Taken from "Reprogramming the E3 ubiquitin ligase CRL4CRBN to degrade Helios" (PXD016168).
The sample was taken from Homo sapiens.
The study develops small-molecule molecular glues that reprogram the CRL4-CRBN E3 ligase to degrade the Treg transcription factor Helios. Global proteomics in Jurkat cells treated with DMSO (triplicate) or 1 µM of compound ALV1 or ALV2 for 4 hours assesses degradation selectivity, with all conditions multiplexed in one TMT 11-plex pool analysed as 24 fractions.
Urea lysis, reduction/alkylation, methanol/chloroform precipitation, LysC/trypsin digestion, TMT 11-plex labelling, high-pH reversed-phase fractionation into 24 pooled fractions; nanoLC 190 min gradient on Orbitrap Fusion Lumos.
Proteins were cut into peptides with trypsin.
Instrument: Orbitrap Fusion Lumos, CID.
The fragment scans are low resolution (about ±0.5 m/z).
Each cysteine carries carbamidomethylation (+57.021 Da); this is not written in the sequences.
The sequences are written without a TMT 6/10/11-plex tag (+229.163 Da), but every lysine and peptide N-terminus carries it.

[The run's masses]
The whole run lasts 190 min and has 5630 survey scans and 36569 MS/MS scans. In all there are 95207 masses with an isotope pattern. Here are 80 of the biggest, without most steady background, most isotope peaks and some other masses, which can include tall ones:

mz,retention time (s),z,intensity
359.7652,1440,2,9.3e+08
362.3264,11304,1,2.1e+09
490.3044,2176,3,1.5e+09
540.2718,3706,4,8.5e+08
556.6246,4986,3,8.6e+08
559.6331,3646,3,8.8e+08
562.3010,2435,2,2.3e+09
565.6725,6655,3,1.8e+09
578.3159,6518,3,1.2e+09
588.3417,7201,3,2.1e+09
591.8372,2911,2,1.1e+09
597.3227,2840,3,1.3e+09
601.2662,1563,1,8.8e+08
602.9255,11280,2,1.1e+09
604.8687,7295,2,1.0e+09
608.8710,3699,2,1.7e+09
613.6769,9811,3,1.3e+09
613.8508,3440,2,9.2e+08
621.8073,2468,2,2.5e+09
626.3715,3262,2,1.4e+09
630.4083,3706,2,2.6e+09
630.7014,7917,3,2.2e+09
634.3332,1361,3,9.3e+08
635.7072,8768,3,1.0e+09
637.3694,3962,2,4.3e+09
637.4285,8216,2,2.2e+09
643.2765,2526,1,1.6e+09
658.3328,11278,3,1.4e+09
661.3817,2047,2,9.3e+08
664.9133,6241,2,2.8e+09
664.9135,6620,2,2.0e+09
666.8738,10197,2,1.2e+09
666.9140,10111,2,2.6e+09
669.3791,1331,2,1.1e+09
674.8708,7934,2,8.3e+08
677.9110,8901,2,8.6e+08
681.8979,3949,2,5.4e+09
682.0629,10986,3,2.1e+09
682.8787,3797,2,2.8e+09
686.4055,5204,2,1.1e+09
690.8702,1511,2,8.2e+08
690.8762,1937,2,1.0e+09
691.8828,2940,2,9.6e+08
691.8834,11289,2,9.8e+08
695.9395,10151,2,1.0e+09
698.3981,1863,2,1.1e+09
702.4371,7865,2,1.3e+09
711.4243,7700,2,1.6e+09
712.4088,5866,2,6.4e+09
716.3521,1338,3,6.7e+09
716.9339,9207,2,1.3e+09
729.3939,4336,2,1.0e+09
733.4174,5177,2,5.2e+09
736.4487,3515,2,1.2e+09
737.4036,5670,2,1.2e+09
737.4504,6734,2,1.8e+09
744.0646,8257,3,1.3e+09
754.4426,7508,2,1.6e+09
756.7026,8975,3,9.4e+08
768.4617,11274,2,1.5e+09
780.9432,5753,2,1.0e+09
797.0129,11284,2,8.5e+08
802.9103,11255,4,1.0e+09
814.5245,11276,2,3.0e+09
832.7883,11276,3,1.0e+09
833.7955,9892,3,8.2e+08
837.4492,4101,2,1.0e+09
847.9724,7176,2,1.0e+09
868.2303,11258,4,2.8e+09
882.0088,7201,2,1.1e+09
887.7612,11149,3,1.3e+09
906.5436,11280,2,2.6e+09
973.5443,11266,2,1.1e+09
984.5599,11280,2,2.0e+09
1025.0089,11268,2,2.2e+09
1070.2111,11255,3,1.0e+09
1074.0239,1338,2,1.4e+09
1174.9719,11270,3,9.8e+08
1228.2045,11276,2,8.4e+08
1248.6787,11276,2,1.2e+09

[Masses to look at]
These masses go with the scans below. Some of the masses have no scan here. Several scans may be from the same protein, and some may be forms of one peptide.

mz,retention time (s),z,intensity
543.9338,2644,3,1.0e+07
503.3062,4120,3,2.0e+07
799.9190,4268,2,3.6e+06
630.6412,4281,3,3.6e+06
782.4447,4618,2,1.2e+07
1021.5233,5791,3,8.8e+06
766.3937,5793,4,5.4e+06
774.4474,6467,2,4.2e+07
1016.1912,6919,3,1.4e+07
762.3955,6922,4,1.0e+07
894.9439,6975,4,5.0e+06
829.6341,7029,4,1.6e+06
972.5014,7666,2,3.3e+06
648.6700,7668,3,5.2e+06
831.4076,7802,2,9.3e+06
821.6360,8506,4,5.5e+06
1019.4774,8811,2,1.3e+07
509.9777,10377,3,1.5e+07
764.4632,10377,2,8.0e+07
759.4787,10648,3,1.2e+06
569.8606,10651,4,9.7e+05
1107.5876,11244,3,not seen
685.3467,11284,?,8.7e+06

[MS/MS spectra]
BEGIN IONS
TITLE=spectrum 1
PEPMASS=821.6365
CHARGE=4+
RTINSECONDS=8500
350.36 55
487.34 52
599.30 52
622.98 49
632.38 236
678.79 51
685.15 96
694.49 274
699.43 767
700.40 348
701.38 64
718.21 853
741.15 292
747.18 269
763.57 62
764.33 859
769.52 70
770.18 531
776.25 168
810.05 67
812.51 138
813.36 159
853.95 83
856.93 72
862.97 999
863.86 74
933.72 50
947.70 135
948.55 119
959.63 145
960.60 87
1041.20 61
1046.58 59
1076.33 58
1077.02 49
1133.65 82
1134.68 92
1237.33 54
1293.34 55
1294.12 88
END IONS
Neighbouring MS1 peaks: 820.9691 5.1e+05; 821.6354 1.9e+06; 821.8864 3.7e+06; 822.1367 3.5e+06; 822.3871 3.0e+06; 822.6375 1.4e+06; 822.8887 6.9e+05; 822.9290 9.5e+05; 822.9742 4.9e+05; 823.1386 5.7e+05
Sequence: GAMMGCSNPHPHCQVWASSFLPDIAQR
Conf.: high
Annotated peaks: 350.36: y6^2, 487.34: y4, 632.38: b15^3, 685.15: b11^2, 699.43: y6, 700.40: y6 13C, 812.51: y7, 947.70: b15^2, 959.63: y8, 960.60: y8 13C, 1046.58: y9, 1076.33: b17^2, 1133.65: y10, 1293.34: b21^2

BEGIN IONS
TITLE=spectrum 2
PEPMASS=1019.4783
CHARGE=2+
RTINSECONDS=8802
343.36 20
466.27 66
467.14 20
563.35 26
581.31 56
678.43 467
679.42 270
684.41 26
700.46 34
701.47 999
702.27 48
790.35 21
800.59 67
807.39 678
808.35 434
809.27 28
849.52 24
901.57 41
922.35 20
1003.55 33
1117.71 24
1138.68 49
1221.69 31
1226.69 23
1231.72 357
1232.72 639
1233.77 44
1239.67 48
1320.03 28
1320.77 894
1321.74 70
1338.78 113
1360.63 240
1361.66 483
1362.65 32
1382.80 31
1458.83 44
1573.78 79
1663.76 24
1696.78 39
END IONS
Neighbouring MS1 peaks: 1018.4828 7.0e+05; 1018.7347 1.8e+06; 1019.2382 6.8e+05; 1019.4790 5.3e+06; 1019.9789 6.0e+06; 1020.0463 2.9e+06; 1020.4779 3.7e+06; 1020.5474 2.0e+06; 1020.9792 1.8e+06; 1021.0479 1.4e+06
Sequence: LGYDPVELDPEDMCR
Conf.: very high
Annotated peaks: 343.36: b1, 466.27: y3, 467.14: y3 13C, 581.31: y4, 678.43: b4, 679.42: b4 13C, 790.35: y6-17, 807.39: y6, 808.35: y6 13C, 922.35: y7, 1003.55: b7, 1231.72: b9, 1360.63: y11

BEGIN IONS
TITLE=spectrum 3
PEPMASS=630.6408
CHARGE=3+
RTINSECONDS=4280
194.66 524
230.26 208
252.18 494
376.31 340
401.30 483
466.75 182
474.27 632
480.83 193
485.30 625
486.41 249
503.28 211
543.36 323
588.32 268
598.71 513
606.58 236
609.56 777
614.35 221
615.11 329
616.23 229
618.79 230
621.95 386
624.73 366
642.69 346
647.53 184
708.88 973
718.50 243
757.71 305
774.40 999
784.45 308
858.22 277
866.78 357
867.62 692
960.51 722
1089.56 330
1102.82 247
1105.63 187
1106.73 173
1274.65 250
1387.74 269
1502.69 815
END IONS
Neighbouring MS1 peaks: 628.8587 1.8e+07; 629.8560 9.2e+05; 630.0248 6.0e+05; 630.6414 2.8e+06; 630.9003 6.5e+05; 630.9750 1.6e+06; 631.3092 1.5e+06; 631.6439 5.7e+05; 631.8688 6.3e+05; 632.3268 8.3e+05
Sequence: EDGGWWEGQIN[Deamidated]GRR
Conf.: very high
Annotated peaks: 194.66: y3^2, 252.18: y4^2, 401.30: y7^2, 474.27: b2, 480.83: b6^2, 485.30: y4-18, 486.41: y4-18 13C, 503.28: y4, 588.32: b4, 624.73: precursor-18^3, 708.88: y12^2, 774.40: b5, 858.22: b13^2, 960.51: b6, 1089.56: b7, 1274.65: b9, 1387.74: b10, 1502.69: b11

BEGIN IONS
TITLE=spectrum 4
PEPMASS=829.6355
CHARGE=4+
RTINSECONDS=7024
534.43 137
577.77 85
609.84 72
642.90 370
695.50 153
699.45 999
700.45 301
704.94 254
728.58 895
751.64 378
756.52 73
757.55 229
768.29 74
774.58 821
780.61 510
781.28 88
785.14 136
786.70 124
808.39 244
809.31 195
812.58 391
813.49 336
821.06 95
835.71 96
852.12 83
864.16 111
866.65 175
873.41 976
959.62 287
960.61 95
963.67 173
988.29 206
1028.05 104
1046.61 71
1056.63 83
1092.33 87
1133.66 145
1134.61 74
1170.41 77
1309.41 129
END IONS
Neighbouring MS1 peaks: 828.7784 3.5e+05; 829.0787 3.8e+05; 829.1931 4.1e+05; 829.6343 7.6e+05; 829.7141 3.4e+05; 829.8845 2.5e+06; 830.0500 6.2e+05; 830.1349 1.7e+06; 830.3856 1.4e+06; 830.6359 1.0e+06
Against scan 1, this peptide measures about 32.00 Da heavier. Shared peaks include that scan's y6, y7, y8, y9 and y10. Shifted by that mass, divided by the ion's charge: scan 1's b15^2 to 963.67, b15^3 to 642.90, b17^2 to 1092.33, b21^2 to 1309.41.
Sequence: GAM[Oxidation]M[Oxidation]GCSNPHPHCQVWASSFLPDIAQR
Conf.: high
Annotated peaks: 609.84: b14^3, 642.90: b15^3, 699.45: y6, 700.45: y6 13C, 704.94: b16^3, 728.58: b17^3, 757.55: b18^3, 786.70: b19^3, 812.58: y7, 835.71: b20^3, 873.41: b21^3, 959.62: y8, 960.61: y8 13C, 963.67: b15^2, 1046.61: y9, 1056.63: b16^2, 1092.33: b17^2, 1133.66: y10, 1134.61: y10 13C, 1309.41: b21^2

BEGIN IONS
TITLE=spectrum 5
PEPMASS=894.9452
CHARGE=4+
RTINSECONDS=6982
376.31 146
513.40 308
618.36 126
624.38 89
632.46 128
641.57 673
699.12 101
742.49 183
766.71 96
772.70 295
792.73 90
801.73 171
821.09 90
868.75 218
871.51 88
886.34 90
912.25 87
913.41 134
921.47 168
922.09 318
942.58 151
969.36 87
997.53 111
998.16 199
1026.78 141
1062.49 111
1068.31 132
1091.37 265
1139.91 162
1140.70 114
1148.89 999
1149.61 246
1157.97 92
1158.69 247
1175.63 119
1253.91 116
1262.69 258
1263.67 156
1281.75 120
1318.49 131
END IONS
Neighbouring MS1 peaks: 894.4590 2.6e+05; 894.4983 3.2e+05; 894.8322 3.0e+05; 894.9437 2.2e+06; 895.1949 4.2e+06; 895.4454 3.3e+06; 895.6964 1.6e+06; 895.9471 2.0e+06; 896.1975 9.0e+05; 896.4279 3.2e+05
Sequence: TEASPESMLSPSHGSNPIEDPLEAETQHK
Conf.: very high
Annotated peaks: 376.31: y1, 513.40: y2, 618.36: b4, 624.38: y3-17, 641.57: y3 or y9^2, 699.12: y10^2, 742.49: y4, 772.70: y19^3, 792.73: b13^2, 801.73: y20^3, 821.09: b14^2, 868.75: y13^2, 871.51: y5, 921.47: b16^2, 942.58: y6, 969.36: y15^2, 997.53: y16^2, 1026.78: b18^2, 1062.49: b8, 1091.37: b19^2, 1148.89: b20^2, 1175.63: b9, 1253.91: b22^2, 1262.69: b10, 1263.67: b10 13C, 1281.75: y9, 1318.49: b23^2

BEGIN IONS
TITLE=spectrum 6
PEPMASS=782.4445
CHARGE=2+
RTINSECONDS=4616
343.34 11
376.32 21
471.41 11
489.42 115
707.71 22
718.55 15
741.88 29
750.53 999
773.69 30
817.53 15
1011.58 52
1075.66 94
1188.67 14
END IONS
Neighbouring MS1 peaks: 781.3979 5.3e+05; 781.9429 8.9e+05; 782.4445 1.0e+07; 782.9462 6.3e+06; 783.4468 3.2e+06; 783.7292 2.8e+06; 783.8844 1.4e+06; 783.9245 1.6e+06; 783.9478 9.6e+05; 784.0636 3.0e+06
Sequence: LQM[Oxidation]EVNDIK
Conf.: very high
Annotated peaks: 343.34: b1, 376.32: y1, 489.42: y2, 773.69: precursor-18^2, 817.53: y5, 1075.66: b7 or y7-18, 1188.67: b8

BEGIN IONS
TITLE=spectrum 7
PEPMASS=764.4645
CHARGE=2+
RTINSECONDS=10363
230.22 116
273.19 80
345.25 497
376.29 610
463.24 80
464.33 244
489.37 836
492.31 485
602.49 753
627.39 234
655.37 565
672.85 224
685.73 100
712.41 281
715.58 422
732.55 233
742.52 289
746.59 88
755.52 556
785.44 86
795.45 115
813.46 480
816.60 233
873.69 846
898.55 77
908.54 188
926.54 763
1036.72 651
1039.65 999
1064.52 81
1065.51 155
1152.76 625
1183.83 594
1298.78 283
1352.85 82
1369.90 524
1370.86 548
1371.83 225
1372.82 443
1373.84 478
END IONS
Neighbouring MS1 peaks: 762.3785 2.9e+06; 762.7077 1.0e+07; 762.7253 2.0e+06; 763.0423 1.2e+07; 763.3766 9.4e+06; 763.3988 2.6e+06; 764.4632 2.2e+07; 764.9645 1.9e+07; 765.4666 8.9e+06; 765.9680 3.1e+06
Sequence: DFYGTLILK
Conf.: very high
Annotated peaks: 345.25: b1, 376.29: y1, 464.33: a2, 489.37: y2, 492.31: b2, 602.49: y3, 627.39: a3, 655.37: b3, 712.41: b4, 715.58: y4, 755.52: precursor-18^2, 785.44: a5, 795.45: b5-18, 813.46: b5, 816.60: y5, 873.69: y6, 898.55: a6, 908.54: b6-18, 926.54: b6, 1036.72: y7, 1039.65: b7, 1152.76: b8, 1183.83: y8

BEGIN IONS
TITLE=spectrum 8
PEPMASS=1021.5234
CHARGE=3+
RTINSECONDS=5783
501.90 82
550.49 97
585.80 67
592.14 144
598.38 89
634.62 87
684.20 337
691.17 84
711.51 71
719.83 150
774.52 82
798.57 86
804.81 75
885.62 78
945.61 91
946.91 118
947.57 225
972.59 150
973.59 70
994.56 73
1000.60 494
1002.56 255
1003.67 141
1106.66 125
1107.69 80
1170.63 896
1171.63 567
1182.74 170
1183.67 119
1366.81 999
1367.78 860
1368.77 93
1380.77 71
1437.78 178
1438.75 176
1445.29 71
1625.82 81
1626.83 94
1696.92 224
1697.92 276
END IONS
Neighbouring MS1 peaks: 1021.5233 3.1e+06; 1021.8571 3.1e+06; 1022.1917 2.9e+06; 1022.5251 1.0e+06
Sequence: PGTM[Oxidation]AAGGGGPAPLSSAAPSPLSSSLGTAGHR
Conf.: high
Annotated peaks: 501.90: b10^2, 550.49: b11^2, 585.80: b12^2, 592.14: y12^2, 598.38: y6, 634.62: b13^2, 684.20: y14^2, 691.17: b14^2, 711.51: y7, 774.52: b6, 798.57: y8 or y17^2, 885.62: y9, 945.61: b9, 946.91: y20^2, 972.59: y10, 1002.56: b10, 1003.67: b10 13C, 1170.63: b12, 1171.63: b12 13C, 1182.74: y12, 1183.67: y12 13C, 1366.81: y14, 1367.78: y14 13C, 1380.77: b14, 1437.78: y15, 1438.75: y15 13C, 1625.82: b17, 1626.83: b17 13C, 1696.92: b18, 1697.92: b18 13C

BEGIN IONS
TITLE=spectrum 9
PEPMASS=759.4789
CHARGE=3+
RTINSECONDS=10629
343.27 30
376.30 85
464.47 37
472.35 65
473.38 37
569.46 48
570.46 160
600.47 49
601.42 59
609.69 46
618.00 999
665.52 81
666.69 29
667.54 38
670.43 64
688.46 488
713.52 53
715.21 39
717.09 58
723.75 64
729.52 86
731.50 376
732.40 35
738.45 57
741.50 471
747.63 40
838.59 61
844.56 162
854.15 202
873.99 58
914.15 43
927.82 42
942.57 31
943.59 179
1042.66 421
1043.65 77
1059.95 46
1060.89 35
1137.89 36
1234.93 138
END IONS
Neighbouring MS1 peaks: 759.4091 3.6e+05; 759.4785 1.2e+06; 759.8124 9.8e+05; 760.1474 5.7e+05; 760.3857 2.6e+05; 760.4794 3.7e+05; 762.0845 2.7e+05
Sequence: GSLLEDVVPPIKPPK
Conf.: very high
Annotated peaks: 376.30: y1, 464.47: y4^2, 472.35: b7^2, 569.46: y6^2, 570.46: y3, 600.47: b4, 618.00: y7^2, 667.54: y8^2, 717.09: y9^2, 729.52: b5, 844.56: b6, 854.15: b12^2, 927.82: y4, 943.59: b7, 1042.66: b8, 1043.65: b8 13C, 1137.89: y6, 1234.93: y7

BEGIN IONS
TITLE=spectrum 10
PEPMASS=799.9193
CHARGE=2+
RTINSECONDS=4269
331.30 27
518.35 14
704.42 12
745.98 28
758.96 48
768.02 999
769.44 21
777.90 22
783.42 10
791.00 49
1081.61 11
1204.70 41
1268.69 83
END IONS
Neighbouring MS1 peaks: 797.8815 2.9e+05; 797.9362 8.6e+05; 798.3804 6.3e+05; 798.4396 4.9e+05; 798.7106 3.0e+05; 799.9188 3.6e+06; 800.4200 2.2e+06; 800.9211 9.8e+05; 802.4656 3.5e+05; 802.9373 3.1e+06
Sequence: TPYLTM[Oxidation]EEITR
Conf.: high
Annotated peaks: 331.30: b1, 518.35: y4, 704.42: b4, 791.00: precursor-18^2, 1081.61: b7, 1268.69: y10

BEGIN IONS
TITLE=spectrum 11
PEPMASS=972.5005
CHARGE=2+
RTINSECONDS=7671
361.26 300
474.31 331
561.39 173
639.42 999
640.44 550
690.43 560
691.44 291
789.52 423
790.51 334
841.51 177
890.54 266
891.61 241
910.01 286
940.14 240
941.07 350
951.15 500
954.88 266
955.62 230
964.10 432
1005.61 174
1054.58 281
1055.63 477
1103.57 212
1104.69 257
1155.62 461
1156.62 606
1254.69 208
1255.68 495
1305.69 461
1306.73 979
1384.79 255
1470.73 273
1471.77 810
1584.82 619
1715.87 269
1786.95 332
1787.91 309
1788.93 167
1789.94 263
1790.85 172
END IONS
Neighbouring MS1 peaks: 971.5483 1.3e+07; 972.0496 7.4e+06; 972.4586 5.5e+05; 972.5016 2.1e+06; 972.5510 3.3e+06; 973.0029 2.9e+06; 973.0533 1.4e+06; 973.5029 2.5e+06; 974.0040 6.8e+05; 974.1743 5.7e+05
Sequence: MISEVTGGVSDTISYR
Conf.: very high
Annotated peaks: 361.26: b1, 474.31: b2, 561.39: b3, 639.42: y5, 640.44: y5 13C, 690.43: b4, 691.44: b4 13C, 789.52: b5, 841.51: y7, 890.54: b6, 1054.58: y10, 1103.57: b9, 1155.62: y11, 1254.69: y12, 1305.69: b11, 1470.73: y14

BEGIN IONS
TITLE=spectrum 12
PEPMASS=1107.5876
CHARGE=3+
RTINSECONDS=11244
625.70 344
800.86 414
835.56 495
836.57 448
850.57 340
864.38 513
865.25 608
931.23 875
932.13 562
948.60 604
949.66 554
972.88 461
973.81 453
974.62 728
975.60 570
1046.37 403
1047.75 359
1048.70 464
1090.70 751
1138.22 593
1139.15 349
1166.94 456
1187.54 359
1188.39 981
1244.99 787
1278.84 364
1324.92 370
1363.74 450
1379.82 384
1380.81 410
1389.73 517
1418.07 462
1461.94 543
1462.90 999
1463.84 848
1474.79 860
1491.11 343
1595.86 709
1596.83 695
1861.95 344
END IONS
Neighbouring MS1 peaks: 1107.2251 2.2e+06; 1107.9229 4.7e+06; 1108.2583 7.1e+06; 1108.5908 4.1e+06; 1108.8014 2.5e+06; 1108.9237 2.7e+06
Sequence: LSSVSVGDQFLVHQSETTEVLCEGIK
Conf.: low
Annotated peaks: 835.56: y5, 864.38: b14^2, 948.60: y6, 974.62: b8, 975.60: b8 13C, 1047.75: y7, 1187.54: b20^2, 1461.94: b12

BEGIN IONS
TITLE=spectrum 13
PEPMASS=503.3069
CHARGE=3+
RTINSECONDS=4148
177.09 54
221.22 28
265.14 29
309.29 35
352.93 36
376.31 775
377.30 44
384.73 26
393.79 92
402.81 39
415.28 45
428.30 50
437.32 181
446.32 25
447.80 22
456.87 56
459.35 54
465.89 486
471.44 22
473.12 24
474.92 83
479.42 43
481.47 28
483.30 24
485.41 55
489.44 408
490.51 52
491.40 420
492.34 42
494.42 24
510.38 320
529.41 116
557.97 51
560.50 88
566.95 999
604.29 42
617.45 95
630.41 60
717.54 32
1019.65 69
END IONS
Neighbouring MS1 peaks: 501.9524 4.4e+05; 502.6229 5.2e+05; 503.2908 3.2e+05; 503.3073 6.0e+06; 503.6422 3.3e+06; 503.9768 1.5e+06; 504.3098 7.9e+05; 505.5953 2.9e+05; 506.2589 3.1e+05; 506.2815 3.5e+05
Sequence: SLVTSSSGALK
Conf.: very high
Annotated peaks: 309.29: y4^2, 352.93: y5^2, 376.31: y1, 377.30: y1 13C, 393.79: b6-18^2, 402.81: b6^2, 437.32: b7-18^2, 446.32: b7^2, 465.89: b8-18^2, 471.44: y2-18, 474.92: b8^2, 481.47: y8-18^2, 489.44: y2, 510.38: b9^2, 529.41: b3, 557.97: b10-18^2, 560.50: y3, 566.95: b10^2, 617.45: y4, 630.41: b4, 717.54: b5, 1019.65: b9

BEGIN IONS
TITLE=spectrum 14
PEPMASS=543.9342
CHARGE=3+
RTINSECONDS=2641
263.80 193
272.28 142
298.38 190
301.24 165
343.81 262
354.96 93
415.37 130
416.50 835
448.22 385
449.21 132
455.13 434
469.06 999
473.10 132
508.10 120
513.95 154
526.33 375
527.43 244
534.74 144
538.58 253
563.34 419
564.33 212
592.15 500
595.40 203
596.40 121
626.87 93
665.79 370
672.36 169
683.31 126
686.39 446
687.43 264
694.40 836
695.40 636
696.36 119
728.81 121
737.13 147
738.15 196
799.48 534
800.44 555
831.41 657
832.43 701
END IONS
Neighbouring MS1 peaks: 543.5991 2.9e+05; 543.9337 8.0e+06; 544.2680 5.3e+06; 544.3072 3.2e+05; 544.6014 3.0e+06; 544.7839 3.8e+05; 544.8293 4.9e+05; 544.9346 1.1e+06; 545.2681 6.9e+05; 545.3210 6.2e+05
Sequence: APQCIHMDCLR
Conf.: very high
Annotated peaks: 301.24: b1, 416.50: y6^2, 448.22: y3, 449.21: y3 13C, 469.06: b6^2, 473.10: y7^2, 526.33: b3, 563.34: y4, 592.15: b8^2, 665.79: y10^2, 686.39: b4, 694.40: y5, 799.48: b5, 831.41: y6

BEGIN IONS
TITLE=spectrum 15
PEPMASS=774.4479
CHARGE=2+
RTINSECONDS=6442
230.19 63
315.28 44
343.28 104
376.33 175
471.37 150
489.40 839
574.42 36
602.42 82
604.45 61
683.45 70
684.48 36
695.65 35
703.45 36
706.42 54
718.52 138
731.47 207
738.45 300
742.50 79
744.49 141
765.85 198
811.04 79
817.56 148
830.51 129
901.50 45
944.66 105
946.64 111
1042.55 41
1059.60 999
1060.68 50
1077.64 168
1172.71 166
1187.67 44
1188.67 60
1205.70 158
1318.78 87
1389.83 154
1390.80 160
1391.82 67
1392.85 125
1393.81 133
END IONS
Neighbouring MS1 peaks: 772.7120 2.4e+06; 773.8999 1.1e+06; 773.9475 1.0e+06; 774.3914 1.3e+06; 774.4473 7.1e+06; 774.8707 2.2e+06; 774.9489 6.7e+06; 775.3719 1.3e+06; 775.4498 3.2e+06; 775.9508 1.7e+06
Against scan 6, this peptide measures about 15.99 Da lighter. Recurring here: that scan's b1, y1, y2 and y5. Moved by the same mass: scan 6's b8 to 1172.71.
Sequence: LQMEVNDIK
Conf.: very high
Annotated peaks: 315.28: a1, 343.28: b1, 376.33: y1, 471.37: b2, 489.40: y2, 574.42: a3, 602.42: b3, 604.45: y3, 703.45: a4, 718.52: y4, 731.47: b4, 817.56: y5, 830.51: b5, 944.66: b6, 946.64: y6, 1042.55: b7-17, 1059.60: b7, 1077.64: y7, 1172.71: b8, 1187.67: y8-18, 1188.67: y8-17, 1205.70: y8

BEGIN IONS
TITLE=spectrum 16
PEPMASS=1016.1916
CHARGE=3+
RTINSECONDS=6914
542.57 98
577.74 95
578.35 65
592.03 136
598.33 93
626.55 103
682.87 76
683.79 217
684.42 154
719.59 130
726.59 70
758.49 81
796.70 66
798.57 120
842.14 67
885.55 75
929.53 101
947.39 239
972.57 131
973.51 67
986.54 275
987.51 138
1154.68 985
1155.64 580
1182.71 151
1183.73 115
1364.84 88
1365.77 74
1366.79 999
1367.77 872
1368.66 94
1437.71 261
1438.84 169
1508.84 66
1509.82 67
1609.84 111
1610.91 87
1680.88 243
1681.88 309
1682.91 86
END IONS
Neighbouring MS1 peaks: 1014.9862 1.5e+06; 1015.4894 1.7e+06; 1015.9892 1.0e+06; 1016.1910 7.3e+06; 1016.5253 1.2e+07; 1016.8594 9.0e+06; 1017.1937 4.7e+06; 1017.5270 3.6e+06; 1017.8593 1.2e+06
Against scan 8, the neutral mass is about 16.00 Da lighter. The peaks in common include scan 8's y6, y9, y10, y12, y12^2, y14, y15 and y20^2. Moved by the same mass, divided by the ion's charge: scan 8's b6 to 758.49, b9 to 929.53, b10 to 986.54, b11^2 to 542.57, b12 to 1154.68.
Sequence: PGTMAAGGGGPAPLSSAAPSPLSSSLGTAGHR
Conf.: high
Annotated peaks: 542.57: b11^2, 592.03: y12^2, 598.33: y6, 626.55: b13^2 or y13-18^2, 682.87: b14^2, 719.59: y15^2, 726.59: b15^2, 758.49: b6, 796.70: b17-18^2, 798.57: y8 or y17^2, 842.14: y18^2, 885.55: y9, 929.53: b9, 947.39: y20^2, 972.57: y10, 973.51: y10 13C, 986.54: b10, 987.51: b10 13C, 1154.68: b12, 1155.64: b12 13C, 1182.71: y12, 1183.73: y12 13C, 1364.84: b14, 1365.77: b14 13C, 1366.79: y14, 1367.77: y14 13C, 1437.71: y15, 1438.84: y15 13C, 1508.84: y16, 1509.82: y16 13C, 1609.84: b17, 1610.91: b17 13C, 1680.88: b18, 1681.88: b18 13C

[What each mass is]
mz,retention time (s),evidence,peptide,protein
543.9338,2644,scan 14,APQCIHMDCLR,POLE
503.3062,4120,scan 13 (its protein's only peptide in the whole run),SLVTSSSGALK,TUBE1 (rests on one peptide)
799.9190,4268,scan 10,TPYLTM[Oxidation]EEITR,THEMIS
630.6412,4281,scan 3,EDGGWWEGQIN[Deamidated]GRR,SH3KBP1
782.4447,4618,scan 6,LQM[Oxidation]EVNDIK,SH3KBP1
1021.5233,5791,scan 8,PGTM[Oxidation]AAGGGGPAPLSSAAPSPLSSSLGTAGHR,SH3KBP1
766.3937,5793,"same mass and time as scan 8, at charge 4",PGTM[Oxidation]AAGGGGPAPLSSAAPSPLSSSLGTAGHR,SH3KBP1
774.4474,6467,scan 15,LQMEVNDIK,SH3KBP1
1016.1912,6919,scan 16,PGTMAAGGGGPAPLSSAAPSPLSSSLGTAGHR,SH3KBP1
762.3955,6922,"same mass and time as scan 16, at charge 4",PGTMAAGGGGPAPLSSAAPSPLSSSLGTAGHR,SH3KBP1
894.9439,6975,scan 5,TEASPESMLSPSHGSNPIEDPLEAETQHK,BRD8
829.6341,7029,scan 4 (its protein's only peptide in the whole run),GAM[Oxidation]M[Oxidation]GCSNPHPHCQVWASSFLPDIAQR,GALT (rests on one peptide)
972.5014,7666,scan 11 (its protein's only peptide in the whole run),MISEVTGGVSDTISYR,AIF1L (rests on one peptide)
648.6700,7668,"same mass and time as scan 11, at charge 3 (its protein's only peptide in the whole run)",MISEVTGGVSDTISYR,AIF1L (rests on one peptide)
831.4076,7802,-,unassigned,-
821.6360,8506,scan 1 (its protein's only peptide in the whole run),GAMMGCSNPHPHCQVWASSFLPDIAQR,GALT (rests on one peptide)
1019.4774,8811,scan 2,LGYDPVELDPEDMCR,POLE
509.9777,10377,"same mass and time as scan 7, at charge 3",DFYGTLILK,THEMIS
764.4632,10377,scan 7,DFYGTLILK,THEMIS
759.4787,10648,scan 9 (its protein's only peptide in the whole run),GSLLEDVVPPIKPPK,CLGN (rests on one peptide)
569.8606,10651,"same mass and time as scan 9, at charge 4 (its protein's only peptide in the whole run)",GSLLEDVVPPIKPPK,CLGN (rests on one peptide)
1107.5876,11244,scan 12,LSSVSVGDQFLVHQSETTEVLCEGIK (uncertain),"THEMIS, if the peptide is right"
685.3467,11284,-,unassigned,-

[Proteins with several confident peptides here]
- Scans 2 and 14: 2 peptides of DNA polymerase epsilon catalytic subunit A (POLE, Q07864). These scans cover residues 399-409 and 432-446 of its 2286 residues.
- Scans 3, 6, 8, 15 and 16: 3 peptides of SH3 domain-containing kinase-binding protein 1 (SH3KBP1, Q96B97). These scans cover residues 32-45, 553-584 and 651-659 of its 665 residues.
- Scans 7 and 10: 2 peptides of Protein THEMIS (THEMIS, Q8N1K5). These scans cover residues 93-103 and 218-226 of its 641 residues. Scan 12 may belong here too.